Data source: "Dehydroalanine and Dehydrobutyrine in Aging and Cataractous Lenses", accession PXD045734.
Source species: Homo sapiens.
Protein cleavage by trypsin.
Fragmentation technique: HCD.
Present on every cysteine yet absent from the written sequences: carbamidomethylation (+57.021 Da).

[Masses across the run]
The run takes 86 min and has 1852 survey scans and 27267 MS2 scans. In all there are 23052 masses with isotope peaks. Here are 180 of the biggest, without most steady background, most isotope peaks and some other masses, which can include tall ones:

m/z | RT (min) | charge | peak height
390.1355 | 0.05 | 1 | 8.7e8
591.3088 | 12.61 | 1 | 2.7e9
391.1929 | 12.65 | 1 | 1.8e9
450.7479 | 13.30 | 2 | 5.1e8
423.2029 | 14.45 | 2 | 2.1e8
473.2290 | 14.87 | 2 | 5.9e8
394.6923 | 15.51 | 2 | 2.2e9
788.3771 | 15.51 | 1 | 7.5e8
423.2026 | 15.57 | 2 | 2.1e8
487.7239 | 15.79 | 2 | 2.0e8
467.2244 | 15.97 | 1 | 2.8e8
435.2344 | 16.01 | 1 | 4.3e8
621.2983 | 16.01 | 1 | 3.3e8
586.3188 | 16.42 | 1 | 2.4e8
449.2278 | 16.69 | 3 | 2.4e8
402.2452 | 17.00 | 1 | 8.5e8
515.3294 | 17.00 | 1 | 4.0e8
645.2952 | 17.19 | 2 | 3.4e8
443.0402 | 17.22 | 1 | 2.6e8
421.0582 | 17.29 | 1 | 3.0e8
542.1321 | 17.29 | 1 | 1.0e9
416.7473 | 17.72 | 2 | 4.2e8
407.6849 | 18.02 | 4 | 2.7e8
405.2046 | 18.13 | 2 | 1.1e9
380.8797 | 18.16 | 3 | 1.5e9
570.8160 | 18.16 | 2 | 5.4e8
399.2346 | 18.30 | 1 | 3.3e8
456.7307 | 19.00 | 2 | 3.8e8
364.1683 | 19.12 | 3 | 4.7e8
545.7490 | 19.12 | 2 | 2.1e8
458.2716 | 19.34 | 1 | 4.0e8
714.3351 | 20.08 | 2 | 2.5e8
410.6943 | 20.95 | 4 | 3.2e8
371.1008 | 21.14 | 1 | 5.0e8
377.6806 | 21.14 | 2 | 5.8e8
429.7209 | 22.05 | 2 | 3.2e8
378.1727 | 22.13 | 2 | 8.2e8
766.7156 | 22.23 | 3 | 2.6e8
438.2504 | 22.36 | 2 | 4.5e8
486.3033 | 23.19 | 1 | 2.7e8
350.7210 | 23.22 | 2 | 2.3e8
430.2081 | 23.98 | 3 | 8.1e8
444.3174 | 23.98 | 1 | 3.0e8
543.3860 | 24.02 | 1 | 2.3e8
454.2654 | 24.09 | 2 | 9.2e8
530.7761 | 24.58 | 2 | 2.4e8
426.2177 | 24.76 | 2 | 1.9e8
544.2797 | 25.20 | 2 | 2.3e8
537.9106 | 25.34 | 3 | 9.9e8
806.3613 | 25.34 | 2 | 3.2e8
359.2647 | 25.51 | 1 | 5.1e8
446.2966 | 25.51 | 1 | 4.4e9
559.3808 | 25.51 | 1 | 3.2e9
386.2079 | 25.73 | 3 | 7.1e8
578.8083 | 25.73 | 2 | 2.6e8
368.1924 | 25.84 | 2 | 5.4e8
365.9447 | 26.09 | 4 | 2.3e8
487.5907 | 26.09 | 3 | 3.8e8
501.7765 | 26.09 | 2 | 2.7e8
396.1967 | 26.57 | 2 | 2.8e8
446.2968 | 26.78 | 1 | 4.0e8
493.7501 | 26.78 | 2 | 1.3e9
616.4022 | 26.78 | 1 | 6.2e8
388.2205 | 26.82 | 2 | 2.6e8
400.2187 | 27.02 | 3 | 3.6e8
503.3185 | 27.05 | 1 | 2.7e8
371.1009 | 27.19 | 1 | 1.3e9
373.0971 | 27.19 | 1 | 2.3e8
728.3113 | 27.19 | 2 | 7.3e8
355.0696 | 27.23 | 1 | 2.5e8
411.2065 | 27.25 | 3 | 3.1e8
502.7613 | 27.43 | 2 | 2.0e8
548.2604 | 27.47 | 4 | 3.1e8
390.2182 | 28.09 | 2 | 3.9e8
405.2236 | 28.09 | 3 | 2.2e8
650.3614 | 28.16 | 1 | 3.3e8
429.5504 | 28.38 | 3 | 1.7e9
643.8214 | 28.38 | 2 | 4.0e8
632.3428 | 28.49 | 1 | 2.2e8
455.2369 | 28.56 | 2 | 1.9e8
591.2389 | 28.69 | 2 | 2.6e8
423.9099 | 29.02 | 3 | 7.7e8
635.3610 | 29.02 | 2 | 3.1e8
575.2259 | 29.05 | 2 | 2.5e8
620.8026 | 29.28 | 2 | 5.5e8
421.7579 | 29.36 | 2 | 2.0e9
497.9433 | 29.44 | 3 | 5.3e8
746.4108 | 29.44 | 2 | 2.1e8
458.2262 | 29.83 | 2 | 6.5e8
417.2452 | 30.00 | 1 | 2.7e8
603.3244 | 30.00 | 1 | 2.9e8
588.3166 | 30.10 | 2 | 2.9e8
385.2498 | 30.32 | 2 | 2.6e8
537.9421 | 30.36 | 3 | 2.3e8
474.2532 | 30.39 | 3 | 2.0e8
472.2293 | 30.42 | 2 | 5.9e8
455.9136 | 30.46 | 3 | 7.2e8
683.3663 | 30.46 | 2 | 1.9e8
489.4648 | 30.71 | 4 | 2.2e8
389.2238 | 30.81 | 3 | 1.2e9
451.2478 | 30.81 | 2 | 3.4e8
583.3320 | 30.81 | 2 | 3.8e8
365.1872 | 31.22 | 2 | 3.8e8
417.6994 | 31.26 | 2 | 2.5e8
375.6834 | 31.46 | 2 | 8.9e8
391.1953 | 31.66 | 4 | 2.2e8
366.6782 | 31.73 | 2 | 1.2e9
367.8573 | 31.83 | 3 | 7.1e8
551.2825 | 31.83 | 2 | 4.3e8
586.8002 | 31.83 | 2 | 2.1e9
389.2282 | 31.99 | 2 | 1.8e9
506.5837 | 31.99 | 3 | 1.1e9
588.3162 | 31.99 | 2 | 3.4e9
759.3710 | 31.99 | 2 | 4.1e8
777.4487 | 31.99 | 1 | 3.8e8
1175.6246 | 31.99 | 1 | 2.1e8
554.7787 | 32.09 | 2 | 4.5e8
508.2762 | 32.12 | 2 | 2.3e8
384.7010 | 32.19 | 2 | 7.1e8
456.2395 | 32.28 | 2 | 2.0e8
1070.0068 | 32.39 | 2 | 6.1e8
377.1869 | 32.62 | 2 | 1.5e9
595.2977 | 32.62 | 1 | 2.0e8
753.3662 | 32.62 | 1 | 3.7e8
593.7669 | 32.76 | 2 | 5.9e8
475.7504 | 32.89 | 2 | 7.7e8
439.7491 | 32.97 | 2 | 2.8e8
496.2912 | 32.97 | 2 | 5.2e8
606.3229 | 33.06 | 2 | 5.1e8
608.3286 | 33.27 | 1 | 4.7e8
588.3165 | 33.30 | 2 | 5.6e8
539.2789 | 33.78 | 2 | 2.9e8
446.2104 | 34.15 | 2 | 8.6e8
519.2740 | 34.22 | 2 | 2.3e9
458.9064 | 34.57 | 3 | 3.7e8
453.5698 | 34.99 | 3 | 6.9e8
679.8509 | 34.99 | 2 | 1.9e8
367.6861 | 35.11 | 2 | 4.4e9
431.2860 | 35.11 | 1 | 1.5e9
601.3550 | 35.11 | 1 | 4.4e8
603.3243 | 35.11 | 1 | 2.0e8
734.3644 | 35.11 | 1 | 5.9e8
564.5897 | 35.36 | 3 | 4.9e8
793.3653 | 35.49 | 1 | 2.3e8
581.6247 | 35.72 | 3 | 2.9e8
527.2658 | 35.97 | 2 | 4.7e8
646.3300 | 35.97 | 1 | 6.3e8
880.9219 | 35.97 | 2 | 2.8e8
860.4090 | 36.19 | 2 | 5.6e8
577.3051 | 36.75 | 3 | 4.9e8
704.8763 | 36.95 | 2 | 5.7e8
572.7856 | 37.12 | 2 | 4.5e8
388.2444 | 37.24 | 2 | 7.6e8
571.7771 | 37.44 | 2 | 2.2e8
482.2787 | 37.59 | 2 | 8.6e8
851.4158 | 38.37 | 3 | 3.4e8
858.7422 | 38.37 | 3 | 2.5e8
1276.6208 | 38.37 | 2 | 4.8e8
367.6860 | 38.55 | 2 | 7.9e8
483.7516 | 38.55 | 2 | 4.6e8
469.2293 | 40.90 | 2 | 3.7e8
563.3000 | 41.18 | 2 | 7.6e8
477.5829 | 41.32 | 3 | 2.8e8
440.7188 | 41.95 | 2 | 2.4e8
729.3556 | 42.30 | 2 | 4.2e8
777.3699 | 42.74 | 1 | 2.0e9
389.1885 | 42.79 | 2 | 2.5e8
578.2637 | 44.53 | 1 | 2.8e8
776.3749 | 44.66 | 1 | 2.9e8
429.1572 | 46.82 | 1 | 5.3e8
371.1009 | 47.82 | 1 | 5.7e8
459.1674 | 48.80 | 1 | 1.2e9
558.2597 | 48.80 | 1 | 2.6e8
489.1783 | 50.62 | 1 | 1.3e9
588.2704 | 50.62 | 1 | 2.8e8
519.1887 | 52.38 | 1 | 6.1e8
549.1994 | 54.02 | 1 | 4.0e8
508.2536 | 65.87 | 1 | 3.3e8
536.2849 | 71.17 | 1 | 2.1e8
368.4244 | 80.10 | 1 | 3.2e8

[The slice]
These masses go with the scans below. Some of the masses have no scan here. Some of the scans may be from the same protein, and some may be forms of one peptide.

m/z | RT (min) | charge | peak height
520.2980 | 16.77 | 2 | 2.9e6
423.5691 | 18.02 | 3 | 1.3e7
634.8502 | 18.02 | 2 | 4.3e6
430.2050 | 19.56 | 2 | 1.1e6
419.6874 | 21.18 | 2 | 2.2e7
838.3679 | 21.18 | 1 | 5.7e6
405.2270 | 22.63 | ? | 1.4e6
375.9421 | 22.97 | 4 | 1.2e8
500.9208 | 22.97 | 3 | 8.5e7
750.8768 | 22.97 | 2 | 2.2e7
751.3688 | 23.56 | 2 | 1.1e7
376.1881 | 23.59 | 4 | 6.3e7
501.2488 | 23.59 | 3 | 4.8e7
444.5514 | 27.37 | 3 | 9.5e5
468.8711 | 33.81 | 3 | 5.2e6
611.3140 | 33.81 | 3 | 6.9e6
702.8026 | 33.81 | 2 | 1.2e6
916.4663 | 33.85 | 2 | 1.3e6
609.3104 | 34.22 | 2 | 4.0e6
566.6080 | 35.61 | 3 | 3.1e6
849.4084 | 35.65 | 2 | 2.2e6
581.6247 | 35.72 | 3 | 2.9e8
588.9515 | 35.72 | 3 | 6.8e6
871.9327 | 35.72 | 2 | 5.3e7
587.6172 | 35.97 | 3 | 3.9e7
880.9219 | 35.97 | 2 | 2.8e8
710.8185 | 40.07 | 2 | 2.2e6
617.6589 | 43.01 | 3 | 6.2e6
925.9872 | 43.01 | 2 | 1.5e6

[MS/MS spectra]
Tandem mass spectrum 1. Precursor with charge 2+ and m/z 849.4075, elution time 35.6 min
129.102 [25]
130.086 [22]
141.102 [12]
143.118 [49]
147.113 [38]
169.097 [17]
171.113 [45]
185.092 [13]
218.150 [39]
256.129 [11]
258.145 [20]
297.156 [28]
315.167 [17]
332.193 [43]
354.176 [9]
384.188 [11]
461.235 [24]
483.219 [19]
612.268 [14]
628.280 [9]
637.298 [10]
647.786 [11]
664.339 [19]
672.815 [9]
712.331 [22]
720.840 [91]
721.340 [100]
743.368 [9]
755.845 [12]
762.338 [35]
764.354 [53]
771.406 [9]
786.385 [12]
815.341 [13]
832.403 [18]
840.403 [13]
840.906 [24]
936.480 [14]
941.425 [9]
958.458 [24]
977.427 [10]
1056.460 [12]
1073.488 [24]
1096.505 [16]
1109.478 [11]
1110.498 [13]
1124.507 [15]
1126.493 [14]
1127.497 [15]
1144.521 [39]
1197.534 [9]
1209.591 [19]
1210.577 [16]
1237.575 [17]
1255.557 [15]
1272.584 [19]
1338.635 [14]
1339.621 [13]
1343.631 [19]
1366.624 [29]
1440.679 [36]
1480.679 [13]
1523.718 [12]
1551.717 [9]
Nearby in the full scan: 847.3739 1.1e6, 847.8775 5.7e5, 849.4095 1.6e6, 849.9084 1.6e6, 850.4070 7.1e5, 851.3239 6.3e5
Assignment: GLSPAQADSQFLENAK and a sodium ion in place of a proton (+21.982 Da), position not fixed by the fragments
Probability correct: 90%
From: Band 4.1-like protein 2 (EPB41L2, O43491)
Peak annotations:
129.102: y1-H2O
130.086: y1-NH3
141.102: internal PA-CO
143.118: a2
147.113: y1
169.097: internal PA
171.113: b2
185.092: internal SP
218.150: y2
256.129: internal SPA
258.145: b3
297.156: internal PAQ
315.167: y3-NH3
332.193: y3
384.188: internal SPAQ
461.235: y4
628.280: y11-NH3++
712.331: y13-NH3++
720.840: y13++
721.340: y13++ iso1
755.845: y14-NH3++
762.338: b8
764.354: y14++
840.403: precursor-H2O++
840.906: precursor-H2O++ iso1
936.480: y8
977.427: b10
1056.460: y9-NH3
1073.488: y9
1096.505: a11
1124.507: b11
1127.497: y10-NH3
1144.521: y10
1209.591: a12
1237.575: b12
1255.557: y11-NH3
1272.584: y11
1338.635: a13
1343.631: y12
1366.624: b13
1440.679: y13
1480.679: b14
1523.718: a15
1551.717: b15

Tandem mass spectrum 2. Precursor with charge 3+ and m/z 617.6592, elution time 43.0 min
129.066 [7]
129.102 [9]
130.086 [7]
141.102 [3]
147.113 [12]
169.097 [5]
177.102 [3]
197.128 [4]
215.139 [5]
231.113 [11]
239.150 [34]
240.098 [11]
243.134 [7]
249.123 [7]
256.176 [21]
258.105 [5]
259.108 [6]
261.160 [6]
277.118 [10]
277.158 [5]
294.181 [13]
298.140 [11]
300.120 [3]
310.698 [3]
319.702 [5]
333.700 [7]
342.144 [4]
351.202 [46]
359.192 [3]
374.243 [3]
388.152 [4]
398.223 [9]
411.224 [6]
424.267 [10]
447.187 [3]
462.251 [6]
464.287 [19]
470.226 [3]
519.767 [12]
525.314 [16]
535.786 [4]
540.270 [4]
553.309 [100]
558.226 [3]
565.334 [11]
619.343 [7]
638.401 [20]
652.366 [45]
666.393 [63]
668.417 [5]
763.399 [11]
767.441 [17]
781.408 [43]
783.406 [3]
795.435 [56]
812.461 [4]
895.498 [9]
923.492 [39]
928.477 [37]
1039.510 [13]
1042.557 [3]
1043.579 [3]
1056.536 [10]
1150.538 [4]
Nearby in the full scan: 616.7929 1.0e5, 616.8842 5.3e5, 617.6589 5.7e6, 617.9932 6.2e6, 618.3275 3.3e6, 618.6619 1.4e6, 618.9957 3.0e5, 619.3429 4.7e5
Assignment: VRPAELEQFESTIGFK
Probability correct: 99%
From: Band 4.1-like protein 2 (EPB41L2, O43491)
Peak annotations:
129.102: y1-H2O
130.086: y1-NH3
141.102: internal PA-CO
147.113: y1
169.097: internal PA
197.128: internal TI-H2O
215.139: internal TI
239.150: b2-NH3
243.134: internal EL
249.123: internal FE-CO
256.176: b2
259.108: internal FE-H2O
277.118: internal FE
277.158: b5++
294.181: y2
298.140: internal PAE
333.700: b6++
351.202: y3
359.192: internal STIG
398.223: b7++
411.224: internal PAEL
424.267: b4
462.251: b8++
464.287: y4
519.767: y9-H2O++
525.314: a5
535.786: b9++
540.270: internal PAELE
553.309: b5
565.334: y5
638.401: a6
652.366: y6
666.393: b6
763.399: y7-H2O
767.441: a7
781.408: y7
795.435: b7
895.498: a8
923.492: b8
928.477: y8
1039.510: y9-NH3
1056.536: y9

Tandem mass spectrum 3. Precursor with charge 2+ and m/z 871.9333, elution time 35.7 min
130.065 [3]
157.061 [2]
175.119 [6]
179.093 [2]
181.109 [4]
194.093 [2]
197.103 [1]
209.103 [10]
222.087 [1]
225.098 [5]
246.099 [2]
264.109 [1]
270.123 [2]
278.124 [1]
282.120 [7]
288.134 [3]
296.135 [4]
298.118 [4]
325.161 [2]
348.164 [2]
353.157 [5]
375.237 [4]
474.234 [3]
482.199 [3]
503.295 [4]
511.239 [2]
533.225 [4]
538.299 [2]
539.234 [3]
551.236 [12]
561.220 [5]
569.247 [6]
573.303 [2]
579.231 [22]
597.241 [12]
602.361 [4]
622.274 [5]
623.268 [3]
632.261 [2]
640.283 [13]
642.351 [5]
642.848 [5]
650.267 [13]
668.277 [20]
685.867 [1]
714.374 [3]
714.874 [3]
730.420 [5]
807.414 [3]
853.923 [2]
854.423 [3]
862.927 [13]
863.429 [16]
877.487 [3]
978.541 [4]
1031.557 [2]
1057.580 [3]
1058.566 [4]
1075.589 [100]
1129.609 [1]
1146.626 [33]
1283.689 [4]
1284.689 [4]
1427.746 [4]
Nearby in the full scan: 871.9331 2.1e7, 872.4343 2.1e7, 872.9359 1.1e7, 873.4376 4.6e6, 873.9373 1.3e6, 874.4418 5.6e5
Assignment: EWGSHAPTFQVQSIR
Probability correct: 99%
From: Beta-crystallin A4 (CRYBA4, P53673)
Peak annotations:
175.119: y1
181.109: internal HA-CO
197.103: internal SH-CO
209.103: internal HA
225.098: internal SH
264.109: internal GSH-H2O
278.124: internal SHA-H2O
282.120: internal GSH
288.134: a2
296.135: internal SHA
298.118: b2-H2O
353.157: internal GSHA
375.237: y3
474.234: internal PTFQ
503.295: y4
538.299: y9++
569.247: a5
573.303: internal PTFQV
579.231: b5-H2O
597.241: b5
602.361: y5
640.283: a6
642.351: y11++
642.848: y11++ iso1
650.267: b6-H2O
668.277: b6
685.867: y12++
714.374: y13++
714.874: y13++ iso1
730.420: y6
807.414: y14++
862.927: precursor-H2O++
863.429: precursor-NH3++
877.487: y7
978.541: y8
1057.580: y9-H2O
1058.566: y9-NH3
1075.589: y9
1129.609: y10-NH3
1146.626: y10
1283.689: y11
1284.689: y11 iso1
1427.746: y13

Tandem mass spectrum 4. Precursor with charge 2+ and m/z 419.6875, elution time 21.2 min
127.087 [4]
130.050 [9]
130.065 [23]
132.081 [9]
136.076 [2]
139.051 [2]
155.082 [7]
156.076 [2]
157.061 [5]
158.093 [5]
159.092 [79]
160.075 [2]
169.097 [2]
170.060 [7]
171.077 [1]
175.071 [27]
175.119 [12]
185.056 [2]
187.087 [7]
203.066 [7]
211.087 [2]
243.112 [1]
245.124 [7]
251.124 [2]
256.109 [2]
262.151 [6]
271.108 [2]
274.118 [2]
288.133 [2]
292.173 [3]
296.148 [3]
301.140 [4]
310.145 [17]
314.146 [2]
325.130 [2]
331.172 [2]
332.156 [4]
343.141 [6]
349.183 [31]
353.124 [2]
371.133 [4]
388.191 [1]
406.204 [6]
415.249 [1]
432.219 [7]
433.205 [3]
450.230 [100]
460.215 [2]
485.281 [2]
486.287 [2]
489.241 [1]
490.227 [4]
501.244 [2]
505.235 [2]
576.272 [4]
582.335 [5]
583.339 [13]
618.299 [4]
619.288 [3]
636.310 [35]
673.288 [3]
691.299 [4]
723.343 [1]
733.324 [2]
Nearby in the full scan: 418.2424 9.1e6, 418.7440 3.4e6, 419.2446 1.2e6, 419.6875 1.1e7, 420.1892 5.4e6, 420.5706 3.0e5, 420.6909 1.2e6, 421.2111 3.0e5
Assignment: DSWTSSR
Probability correct: 99%
From: Beta-crystallin B2 (CRYBB2, P43320)
Peak annotations:
158.093: y1-NH3
159.092: immonium W
175.071: a2
175.119: y1
185.056: b2-H2O
203.066: b2
245.124: y2-NH3
256.109: internal SW-H2O
262.151: y2
274.118: internal SW
288.133: internal WT
310.145: y5-NH3++
331.172: y3-H2O
332.156: y3-NH3
349.183: y3
371.133: b3-H2O
432.219: y4-H2O
433.205: y4-NH3
450.230: y4
618.299: y5-H2O
619.288: y5-NH3
636.310: y5
723.343: y6

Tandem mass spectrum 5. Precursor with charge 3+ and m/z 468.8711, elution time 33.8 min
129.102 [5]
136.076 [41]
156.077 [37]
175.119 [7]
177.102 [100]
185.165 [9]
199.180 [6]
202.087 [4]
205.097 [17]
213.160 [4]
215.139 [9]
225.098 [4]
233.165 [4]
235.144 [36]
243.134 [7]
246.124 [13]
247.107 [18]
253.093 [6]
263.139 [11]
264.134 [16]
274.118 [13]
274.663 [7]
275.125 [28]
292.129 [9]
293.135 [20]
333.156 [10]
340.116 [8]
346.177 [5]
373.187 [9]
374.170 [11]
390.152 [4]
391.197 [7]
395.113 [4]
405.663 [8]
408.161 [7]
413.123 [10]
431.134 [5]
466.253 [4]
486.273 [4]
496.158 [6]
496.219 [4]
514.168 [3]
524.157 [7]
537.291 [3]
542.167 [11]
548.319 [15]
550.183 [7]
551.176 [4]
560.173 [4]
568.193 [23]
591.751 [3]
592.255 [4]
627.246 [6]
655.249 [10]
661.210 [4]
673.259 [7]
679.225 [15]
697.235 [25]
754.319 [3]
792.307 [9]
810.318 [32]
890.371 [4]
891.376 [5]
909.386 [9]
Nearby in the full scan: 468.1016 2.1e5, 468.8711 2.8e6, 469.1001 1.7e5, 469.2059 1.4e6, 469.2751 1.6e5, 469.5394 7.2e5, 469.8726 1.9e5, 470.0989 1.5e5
Assignment: GFQYVLECDHH
Probability correct: 99%
From: Beta-crystallin A4 (CRYBA4, P53673)
Peak annotations:
136.076: immonium Y
156.077: y1
177.102: a2
185.165: internal VL-CO
205.097: b2
213.160: internal VL
215.139: internal LE-CO
225.098: internal DH-CO
235.144: internal YV-CO
243.134: internal LE
253.093: internal DH
263.139: internal YV
264.134: internal QY-CO
275.125: y2-H2O
292.129: internal QY
293.135: y2
333.156: b3
340.116: y5-H2O++
390.152: y3-H2O
391.197: internal QYV
405.663: y6++
408.161: y3
413.123: internal CDH
496.219: b4
542.167: internal ECDH
550.183: y4-H2O
568.193: y4
591.751: y9-H2O++
592.255: y9-H2O++ iso1
679.225: y5-H2O
697.235: y5
792.307: y6-H2O
810.318: y6
891.376: y7-H2O
909.386: y7

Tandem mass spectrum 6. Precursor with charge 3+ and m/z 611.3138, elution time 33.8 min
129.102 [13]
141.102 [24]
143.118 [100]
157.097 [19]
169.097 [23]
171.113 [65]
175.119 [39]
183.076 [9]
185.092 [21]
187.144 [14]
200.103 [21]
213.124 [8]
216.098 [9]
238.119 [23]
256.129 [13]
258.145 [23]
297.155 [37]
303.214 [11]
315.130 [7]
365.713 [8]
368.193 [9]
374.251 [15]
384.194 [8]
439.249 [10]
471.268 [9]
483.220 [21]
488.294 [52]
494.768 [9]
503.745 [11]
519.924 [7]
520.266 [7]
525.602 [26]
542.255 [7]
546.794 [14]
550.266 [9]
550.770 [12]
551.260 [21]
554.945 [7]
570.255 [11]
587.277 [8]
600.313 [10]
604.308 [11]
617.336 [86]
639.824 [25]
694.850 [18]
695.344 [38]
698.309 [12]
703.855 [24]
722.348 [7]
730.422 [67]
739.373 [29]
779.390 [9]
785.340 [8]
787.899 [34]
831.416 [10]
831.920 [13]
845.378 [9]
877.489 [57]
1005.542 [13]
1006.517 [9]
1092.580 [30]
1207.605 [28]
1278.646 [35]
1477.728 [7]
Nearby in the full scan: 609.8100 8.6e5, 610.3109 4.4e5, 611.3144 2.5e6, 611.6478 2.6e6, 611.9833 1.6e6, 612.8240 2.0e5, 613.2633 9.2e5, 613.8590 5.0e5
Relative to scan 1, this peptide measures about 134.12 Da heavier. Shared peaks include that scan's b2 and b3. Shifted by that mass, divided by the ion's charge: scan 1's y9 to 1207.605 (y10 here), y10 to 1278.646 (y11 here), y12 to 1477.728 (y13 here), y13++ to 787.899 (y14++ here), y14++ to 831.416 (y15++ here).
Assignment: GLSPAQADSQFLENAKR
Probability correct: 99%
From: Band 4.1-like protein 2 (EPB41L2, O43491)
Peak annotations:
141.102: internal PA-CO
143.118: a2
157.097: internal SP-CO
169.097: internal PA
171.113: b2
175.119: y1
185.092: internal SP
200.103: internal AQ
216.098: internal SQ
238.119: internal SPA-H2O
256.129: internal SPA
258.145: b3
297.155: internal PAQ
303.214: y2
315.130: internal QAD
365.713: y6++
368.193: internal PAQA
374.251: y3
439.249: y7++
471.268: y4-NH3
483.220: internal PAQAD
488.294: y4
494.768: y8-NH3++
525.602: y14+++
546.794: y9++
570.255: internal PAQADS
600.313: y5-NH3
604.308: y10++
617.336: y5
639.824: y11++
694.850: y12-H2O++
695.344: y12-NH3++
703.855: y12++
722.348: b8-H2O
730.422: y6
739.373: y13++
779.390: y14-NH3++
787.899: y14++
831.416: y15++
831.920: y15++ iso1
877.489: y7
1005.542: y8
1092.580: y9
1207.605: y10
1278.646: y11
1477.728: y13

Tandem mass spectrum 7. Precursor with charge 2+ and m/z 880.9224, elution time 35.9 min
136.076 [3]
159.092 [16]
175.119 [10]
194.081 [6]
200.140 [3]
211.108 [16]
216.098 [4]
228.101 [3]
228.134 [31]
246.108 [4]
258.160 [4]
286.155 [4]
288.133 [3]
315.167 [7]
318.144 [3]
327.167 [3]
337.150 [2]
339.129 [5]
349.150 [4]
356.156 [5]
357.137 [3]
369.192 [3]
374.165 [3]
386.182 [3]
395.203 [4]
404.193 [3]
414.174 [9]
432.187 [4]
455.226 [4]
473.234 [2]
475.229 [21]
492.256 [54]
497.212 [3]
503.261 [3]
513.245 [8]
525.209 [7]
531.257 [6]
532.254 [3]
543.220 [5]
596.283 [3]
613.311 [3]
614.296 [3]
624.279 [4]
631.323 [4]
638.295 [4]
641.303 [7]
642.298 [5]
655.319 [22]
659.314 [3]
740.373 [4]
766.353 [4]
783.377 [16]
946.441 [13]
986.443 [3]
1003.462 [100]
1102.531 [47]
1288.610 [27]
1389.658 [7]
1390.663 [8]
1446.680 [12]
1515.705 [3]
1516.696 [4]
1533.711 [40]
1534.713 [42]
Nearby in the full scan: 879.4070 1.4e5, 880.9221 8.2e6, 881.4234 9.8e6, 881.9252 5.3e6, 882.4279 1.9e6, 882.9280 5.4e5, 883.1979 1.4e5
Assignment: VQSGTWVGYQYPGYR
Probability correct: 99%
From: Beta-crystallin B2 (CRYBB2, P43320)
Peak annotations:
136.076: immonium Y
159.092: immonium W
175.119: y1
200.140: a2
211.108: b2-NH3
216.098: internal QS
228.134: b2
246.108: internal SGT
258.160: internal WV-CO
286.155: internal WV
288.133: internal TW
315.167: b3
318.144: internal YPG
349.150: internal GYQ
374.165: internal QSGT
395.203: y3
432.187: internal SGTW
455.226: b5-H2O
473.234: b5
475.229: y4-NH3
492.256: y4
631.323: a6
638.295: y5-NH3
641.303: b6-H2O
655.319: y5
659.314: b6
740.373: b7-H2O
766.353: y6-NH3
783.377: y6
946.441: y7
986.443: y8-NH3
1003.462: y8
1102.531: y9
1288.610: y10
1389.658: y11
1390.663: y11 iso1
1446.680: y12
1515.705: y13-H2O
1516.696: y13-NH3
1533.711: y13
1534.713: y13 iso1

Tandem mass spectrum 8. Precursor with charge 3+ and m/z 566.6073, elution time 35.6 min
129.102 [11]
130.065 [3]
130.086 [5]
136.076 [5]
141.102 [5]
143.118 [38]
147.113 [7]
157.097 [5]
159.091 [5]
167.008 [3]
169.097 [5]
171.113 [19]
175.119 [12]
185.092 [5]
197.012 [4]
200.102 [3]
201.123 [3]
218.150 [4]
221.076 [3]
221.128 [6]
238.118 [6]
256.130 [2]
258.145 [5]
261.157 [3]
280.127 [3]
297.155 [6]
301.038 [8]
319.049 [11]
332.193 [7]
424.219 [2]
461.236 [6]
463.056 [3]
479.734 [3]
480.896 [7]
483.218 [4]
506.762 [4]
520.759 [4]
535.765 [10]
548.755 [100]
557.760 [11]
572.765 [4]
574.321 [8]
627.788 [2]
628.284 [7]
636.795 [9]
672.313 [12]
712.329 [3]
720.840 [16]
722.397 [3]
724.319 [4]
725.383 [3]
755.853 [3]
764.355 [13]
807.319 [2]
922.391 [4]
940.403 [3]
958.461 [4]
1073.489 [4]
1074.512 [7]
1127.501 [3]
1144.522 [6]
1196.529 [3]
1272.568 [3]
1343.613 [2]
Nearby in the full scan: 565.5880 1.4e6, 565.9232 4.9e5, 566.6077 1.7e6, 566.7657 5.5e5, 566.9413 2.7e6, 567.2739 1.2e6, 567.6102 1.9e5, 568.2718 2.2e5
The same neutral mass as scan 1, in a different charge state and at about the same time. A modification may sit on another residue here, which would move the fragments between the two sites. Shared peaks include that scan's y1, y2, y3, y9, y10, y12, y13++ and y14++.
Assignment: GLSPAQADSQFLENAK + a sodium ion in place of a proton (+21.982 Da) (site open)
Probability correct: 90%
From: Band 4.1-like protein 2 (EPB41L2, O43491)
Peak annotations:
129.102: y1-H2O
130.086: y1-NH3
143.118: a2
147.113: y1
171.113: b2
201.123: y2-NH3
218.150: y2
238.118: internal SPA-H2O
256.130: internal SPA
258.145: b3
297.155: internal PAQ
332.193: y3
479.734: y8++
480.896: y13+++
483.218: y4
572.765: y10++
627.788: y11-H2O++
628.284: y11-NH3++
636.795: y11++
672.313: y12++
712.329: y13-NH3++
720.840: y13++
764.355: y14++
958.461: y8
1073.489: y9
1127.501: y10-NH3
1144.522: y10
1343.613: y12

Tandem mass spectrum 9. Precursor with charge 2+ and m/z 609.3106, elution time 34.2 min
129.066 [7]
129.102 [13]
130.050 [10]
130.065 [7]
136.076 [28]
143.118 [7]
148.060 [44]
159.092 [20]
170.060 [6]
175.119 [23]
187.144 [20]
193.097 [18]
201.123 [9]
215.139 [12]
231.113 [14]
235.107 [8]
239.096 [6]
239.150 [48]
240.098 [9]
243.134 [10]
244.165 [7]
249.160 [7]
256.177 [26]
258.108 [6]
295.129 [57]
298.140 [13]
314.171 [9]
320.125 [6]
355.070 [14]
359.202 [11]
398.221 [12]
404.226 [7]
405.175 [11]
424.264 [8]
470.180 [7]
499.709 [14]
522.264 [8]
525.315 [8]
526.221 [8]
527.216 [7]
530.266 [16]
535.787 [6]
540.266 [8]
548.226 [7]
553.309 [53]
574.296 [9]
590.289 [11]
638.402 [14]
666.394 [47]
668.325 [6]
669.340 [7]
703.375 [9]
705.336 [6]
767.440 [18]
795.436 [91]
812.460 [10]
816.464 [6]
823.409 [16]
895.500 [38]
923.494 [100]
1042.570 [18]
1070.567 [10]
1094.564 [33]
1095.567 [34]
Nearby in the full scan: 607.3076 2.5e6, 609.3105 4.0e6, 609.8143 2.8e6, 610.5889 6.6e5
Against scan 2, the neutral mass is about 633.35 Da lighter. The peaks in common include that scan's b2, b4, b5, b6, b7, b7++, b8 and b9++. Moved by the same mass: that scan's y7 to 148.060 (y1 here), y8 to 295.129 (y2 here).
Assignment: VRPAELEQFE
Probability correct: 99%
From: Band 4.1-like protein 2 (EPB41L2, O43491)
Peak annotations:
130.050: y1-H2O
148.060: y1
215.139: internal EL-CO
239.150: b2-NH3
240.098: internal EQ-H2O
243.134: internal EL
256.177: b2
258.108: internal EQ
295.129: y2
298.140: internal PAE
314.171: internal AEL
398.221: b7++
405.175: y3-H2O
424.264: b4
525.315: a5
535.787: b9++
540.266: internal PAELE
553.309: b5
638.402: a6
666.394: b6
668.325: internal PAELEQ
767.440: a7
795.436: b7
895.500: a8
923.494: b8
1042.570: a9
1070.567: b9

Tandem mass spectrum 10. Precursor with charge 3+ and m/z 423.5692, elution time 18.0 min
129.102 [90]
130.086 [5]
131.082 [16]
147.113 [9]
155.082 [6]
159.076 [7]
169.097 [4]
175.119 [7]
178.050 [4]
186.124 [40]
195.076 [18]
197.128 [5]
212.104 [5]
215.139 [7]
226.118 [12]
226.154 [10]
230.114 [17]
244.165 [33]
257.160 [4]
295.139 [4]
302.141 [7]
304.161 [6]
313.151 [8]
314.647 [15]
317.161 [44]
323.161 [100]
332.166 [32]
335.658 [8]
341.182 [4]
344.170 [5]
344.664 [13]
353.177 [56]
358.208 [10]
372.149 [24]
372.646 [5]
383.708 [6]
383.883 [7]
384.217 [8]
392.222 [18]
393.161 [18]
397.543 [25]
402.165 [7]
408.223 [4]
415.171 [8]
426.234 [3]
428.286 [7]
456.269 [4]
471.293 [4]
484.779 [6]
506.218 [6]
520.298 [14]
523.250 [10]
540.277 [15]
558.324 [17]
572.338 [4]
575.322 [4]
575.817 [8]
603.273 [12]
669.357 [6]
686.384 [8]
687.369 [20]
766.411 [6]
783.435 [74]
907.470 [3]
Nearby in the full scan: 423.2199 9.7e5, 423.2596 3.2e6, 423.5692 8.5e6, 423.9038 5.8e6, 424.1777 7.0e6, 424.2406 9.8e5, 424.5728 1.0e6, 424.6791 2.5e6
Assignment: TQAGKPQSLNPK
Probability correct: 99%
From: Beta-crystallin B2 (CRYBB2, P43320)
Peak annotations:
129.102: y1-H2O
130.086: y1-NH3
147.113: y1
212.104: b2-H2O
226.154: y2-H2O
230.114: b2
244.165: y2
257.160: internal AGK
295.139: internal PQS-H2O
313.151: internal PQS
341.182: y3-NH3
358.208: y3
383.708: y7-NH3++
392.222: y7++
426.234: internal PQSL
456.269: y8++
471.293: y4
484.779: y9++
520.298: y10++
540.277: internal PQSLN
558.324: y5
575.322: y11-H2O++
575.817: y11-NH3++
669.357: y6-NH3
686.384: y6
766.411: y7-NH3
783.435: y7

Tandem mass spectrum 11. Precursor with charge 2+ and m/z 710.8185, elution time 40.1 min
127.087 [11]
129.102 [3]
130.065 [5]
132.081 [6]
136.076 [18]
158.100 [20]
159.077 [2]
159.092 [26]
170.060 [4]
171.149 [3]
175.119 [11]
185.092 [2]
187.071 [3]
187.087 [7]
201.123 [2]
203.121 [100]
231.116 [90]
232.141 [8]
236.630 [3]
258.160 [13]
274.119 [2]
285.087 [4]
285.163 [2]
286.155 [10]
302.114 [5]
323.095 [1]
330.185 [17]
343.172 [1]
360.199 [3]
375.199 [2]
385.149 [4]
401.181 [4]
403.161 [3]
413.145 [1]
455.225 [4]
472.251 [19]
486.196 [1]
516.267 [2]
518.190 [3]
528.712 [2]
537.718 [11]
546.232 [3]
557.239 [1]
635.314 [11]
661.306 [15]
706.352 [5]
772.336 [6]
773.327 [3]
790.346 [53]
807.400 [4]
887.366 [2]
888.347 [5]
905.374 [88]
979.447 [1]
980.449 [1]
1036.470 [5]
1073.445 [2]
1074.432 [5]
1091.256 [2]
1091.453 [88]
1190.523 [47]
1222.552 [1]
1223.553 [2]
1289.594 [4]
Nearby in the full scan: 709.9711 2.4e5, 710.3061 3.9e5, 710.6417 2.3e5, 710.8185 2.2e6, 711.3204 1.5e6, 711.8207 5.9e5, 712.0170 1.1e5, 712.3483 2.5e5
Assignment: MVVWDED(-h2o)GFQGR
Probability correct: 85%
From: Beta-crystallin A4 (CRYBA4, P53673)
Peak annotations:
159.092: immonium W
175.119: y1
203.121: a2
231.116: b2
232.141: y2
258.160: internal VW-CO
274.119: internal WD-CO
286.155: internal VW
302.114: internal WD
330.185: b3
343.172: y3-NH3
360.199: y3
401.181: internal VWD
516.267: b4
537.718: y9-NH3++
546.232: y9++
661.306: y6
772.336: y7-H2O
773.327: y7-NH3
790.346: y7
887.366: y8-H2O
888.347: y8-NH3
905.374: y8
1073.445: y9-H2O
1074.432: y9-NH3
1091.453: y9
1190.523: y10
1289.594: y11

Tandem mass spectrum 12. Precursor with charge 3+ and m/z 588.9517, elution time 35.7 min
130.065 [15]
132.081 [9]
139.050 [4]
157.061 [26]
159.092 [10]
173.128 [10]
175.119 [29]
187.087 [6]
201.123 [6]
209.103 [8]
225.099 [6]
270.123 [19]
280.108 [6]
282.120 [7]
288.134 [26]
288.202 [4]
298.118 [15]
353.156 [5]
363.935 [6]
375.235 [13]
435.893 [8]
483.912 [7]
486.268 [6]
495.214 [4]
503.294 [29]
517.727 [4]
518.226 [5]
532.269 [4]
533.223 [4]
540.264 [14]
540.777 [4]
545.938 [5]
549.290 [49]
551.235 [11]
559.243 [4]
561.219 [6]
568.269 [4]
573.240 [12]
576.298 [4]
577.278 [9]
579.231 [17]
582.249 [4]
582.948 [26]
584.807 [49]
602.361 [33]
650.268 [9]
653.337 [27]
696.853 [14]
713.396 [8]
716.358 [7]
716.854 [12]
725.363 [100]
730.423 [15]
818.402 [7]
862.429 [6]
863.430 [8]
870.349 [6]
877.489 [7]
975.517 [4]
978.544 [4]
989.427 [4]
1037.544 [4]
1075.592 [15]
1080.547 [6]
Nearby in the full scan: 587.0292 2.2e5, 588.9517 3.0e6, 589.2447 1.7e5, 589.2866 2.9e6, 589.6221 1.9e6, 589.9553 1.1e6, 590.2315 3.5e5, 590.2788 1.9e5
Assignment: not identified

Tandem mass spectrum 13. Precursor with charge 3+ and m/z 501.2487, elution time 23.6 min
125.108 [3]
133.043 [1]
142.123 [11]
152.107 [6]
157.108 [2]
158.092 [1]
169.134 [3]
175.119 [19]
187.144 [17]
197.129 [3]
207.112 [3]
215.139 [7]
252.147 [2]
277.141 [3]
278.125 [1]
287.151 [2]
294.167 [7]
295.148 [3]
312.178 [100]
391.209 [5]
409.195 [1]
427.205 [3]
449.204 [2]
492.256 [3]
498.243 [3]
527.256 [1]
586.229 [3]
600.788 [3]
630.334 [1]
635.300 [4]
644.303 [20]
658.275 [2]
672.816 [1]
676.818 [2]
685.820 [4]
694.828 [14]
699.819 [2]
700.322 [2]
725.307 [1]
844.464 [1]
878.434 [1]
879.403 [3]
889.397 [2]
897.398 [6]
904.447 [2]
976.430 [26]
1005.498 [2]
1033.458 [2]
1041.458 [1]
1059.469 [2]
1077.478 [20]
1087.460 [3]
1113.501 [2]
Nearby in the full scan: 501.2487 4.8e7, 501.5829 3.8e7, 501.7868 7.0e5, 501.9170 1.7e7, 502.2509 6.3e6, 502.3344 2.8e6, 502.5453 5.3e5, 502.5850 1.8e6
Assignment: LTSFRPAACAN(deam)HR
Probability correct: 99%
From: Beta-crystallin A4 (CRYBA4, P53673)
Peak annotations:
133.043: immonium C(cam)
157.108: y1-H2O
158.092: y1-NH3
175.119: y1
187.144: a2
197.129: b2-H2O
215.139: b2
294.167: b5-H2O++
295.148: y2-NH3
312.178: y2
391.209: internal SFR
409.195: y3-H2O
427.205: y3
449.204: y8++
492.256: internal TSFR
498.243: y4
527.256: y9++
586.229: internal PAACAN(deam)
600.788: y10++
635.300: y11-H2O++
644.303: y11++
658.275: y5
685.820: y12-H2O++
694.828: y12++
844.464: b8
897.398: y8

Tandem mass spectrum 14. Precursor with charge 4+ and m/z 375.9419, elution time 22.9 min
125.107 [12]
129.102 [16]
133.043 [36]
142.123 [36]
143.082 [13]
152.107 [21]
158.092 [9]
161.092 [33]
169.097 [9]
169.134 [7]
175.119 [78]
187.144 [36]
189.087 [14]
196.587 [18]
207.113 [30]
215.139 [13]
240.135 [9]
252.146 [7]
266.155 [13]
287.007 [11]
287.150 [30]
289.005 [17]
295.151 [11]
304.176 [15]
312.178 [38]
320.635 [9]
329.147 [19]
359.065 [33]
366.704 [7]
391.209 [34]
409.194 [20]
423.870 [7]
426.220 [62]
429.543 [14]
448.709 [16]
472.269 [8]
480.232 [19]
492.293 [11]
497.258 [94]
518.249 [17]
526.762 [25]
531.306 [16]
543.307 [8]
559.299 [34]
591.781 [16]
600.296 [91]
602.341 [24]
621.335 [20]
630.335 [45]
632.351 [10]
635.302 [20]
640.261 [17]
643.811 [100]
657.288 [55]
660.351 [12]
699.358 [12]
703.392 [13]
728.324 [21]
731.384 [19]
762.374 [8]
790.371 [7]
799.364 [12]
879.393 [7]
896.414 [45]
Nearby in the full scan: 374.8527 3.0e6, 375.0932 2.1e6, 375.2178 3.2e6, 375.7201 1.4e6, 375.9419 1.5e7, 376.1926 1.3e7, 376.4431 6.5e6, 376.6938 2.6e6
Compared with scan 13, the neutral mass is about 0.99 Da lighter. Shared peaks include scan 13's b2, y1 and y2. Moved by the same mass, divided by the ion's charge: scan 13's y3 to 426.220, y4 to 497.258, y5 to 657.288, y8 to 896.414, y8++ to 448.709.
Assignment: LTSFRPAACANHR
Probability correct: 99%
From: Beta-crystallin A4 (CRYBA4, P53673)
Peak annotations:
133.043: immonium C(cam)
143.082: internal AA
158.092: y1-NH3
161.092: internal TS-CO
169.097: internal PA
175.119: y1
187.144: a2
189.087: internal TS
215.139: b2
240.135: internal PAA
295.151: y2-NH3
304.176: internal FR
312.178: y2
320.635: y5-NH3++
329.147: y5++
391.209: internal SFR
409.194: y3-NH3
426.220: y3
429.543: y11+++
448.709: y8++
472.269: internal FRPA
480.232: y4-NH3
497.258: y4
518.249: y9-NH3++
526.762: y9++
591.781: y10-NH3++
600.296: y10++
635.302: y11-NH3++
640.261: y5-NH3
643.811: y11++
657.288: y5
728.324: y6
799.364: y7
879.393: y8-NH3
896.414: y8

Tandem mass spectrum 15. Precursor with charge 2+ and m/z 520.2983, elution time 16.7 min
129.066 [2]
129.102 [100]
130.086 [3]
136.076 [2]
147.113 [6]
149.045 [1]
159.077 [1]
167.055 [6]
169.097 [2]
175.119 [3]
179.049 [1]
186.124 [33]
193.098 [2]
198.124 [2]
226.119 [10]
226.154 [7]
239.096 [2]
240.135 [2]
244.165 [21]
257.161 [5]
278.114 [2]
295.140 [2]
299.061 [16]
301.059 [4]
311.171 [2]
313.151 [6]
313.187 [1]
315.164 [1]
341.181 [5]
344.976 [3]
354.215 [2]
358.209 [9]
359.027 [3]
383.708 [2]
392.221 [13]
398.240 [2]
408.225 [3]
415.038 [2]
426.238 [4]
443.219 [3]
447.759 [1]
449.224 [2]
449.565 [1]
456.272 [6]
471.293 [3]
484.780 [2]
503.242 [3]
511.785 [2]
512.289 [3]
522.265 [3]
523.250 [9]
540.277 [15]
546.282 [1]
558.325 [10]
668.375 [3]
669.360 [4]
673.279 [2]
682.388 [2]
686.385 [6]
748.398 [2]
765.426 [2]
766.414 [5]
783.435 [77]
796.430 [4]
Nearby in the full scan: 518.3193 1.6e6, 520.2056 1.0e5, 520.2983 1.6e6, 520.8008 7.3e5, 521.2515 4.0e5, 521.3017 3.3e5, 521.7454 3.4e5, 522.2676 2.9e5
Relative to scan 10, the neutral mass is about 229.10 Da lighter. Recurring here: that scan's y3, y4, y5, y6, y7, y7++, y8++ and y9++.
Assignment: AGKPQSLNPK
Probability correct: 99%
From: Beta-crystallin B2 (CRYBB2, P43320)
Peak annotations:
129.066: b2
129.102: y1-H2O
130.086: y1-NH3
147.113: y1
186.124: internal GK
198.124: internal PQ-CO
226.119: internal PQ
226.154: y2-H2O
240.135: b3-NH3
244.165: y2
257.161: b3
295.140: internal PQS-H2O
313.151: internal PQS
315.164: internal SLN
341.181: y3-NH3
354.215: b4
358.209: y3
383.708: y7-NH3++
392.221: y7++
447.759: y8-NH3++
456.272: y8++
471.293: y4
484.780: y9++
511.785: precursor-NH3++
512.289: precursor-NH3++ iso1
540.277: internal PQSLN
558.325: y5
668.375: y6-H2O
669.360: y6-NH3
682.388: b7
686.385: y6
765.426: y7-H2O
766.414: y7-NH3
783.435: y7
796.430: b8

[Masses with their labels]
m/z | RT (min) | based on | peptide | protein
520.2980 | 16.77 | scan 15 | AGKPQSLNPK | CRYBB2
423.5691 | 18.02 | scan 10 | TQAGKPQSLNPK | CRYBB2
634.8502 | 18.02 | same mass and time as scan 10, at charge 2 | TQAGKPQSLNPK | CRYBB2
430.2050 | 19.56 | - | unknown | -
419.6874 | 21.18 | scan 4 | DSWTSSR | CRYBB2
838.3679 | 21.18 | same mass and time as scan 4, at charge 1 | DSWTSSR | CRYBB2
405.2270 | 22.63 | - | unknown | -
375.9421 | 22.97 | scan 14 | LTSFRPAACANHR | CRYBA4
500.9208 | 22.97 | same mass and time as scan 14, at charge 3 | LTSFRPAACANHR | CRYBA4
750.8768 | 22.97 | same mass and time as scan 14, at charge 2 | LTSFRPAACANHR | CRYBA4
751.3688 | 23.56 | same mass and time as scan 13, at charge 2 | LTSFRPAACAN(deam)HR | CRYBA4
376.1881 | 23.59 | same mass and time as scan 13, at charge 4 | LTSFRPAACAN(deam)HR | CRYBA4
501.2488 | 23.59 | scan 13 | LTSFRPAACAN(deam)HR | CRYBA4
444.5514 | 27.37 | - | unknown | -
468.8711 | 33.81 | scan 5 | GFQYVLECDHH | CRYBA4
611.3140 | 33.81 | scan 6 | GLSPAQADSQFLENAKR | EPB41L2
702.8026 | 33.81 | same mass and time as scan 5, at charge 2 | GFQYVLECDHH | CRYBA4
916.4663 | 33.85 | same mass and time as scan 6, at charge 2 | GLSPAQADSQFLENAKR | EPB41L2
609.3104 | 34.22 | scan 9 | VRPAELEQFE | EPB41L2
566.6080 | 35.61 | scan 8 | GLSPAQADSQFLENAK with a sodium ion in place of a proton (+21.982 Da); the site is not settled | EPB41L2
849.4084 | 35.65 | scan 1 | GLSPAQADSQFLENAK, carrying a sodium ion in place of a proton (+21.982 Da) at an undetermined site | EPB41L2
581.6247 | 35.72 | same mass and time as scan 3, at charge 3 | EWGSHAPTFQVQSIR | CRYBA4
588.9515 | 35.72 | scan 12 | unknown | -
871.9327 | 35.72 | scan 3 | EWGSHAPTFQVQSIR | CRYBA4
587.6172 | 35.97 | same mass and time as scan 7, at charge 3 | VQSGTWVGYQYPGYR | CRYBB2
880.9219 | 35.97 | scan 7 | VQSGTWVGYQYPGYR | CRYBB2
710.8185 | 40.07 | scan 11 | MVVWDED(-h2o)GFQGR | CRYBA4
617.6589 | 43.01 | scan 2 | VRPAELEQFESTIGFK | EPB41L2
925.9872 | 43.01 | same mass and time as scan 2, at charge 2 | VRPAELEQFESTIGFK | EPB41L2

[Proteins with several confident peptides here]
- Scans 1, 2, 6, 8 and 9: 4 peptides of Band 4.1-like protein 2 (EPB41L2, O43491). These scans cover residues 384-400 and 459-474 of its 1005 residues.
- Scans 3, 5, 11, 13 and 14: 4 peptides of Beta-crystallin A4 (CRYBA4, P53673). These scans cover residues 14-25, 91-103, 159-169 and 178-192 of its 196 residues.
- Scans 4, 7, 10 and 15: 4 peptides of Beta-crystallin B2 (CRYBB2, P43320). These scans cover residues 7-18, 83-89 and 146-160 of its 205 residues.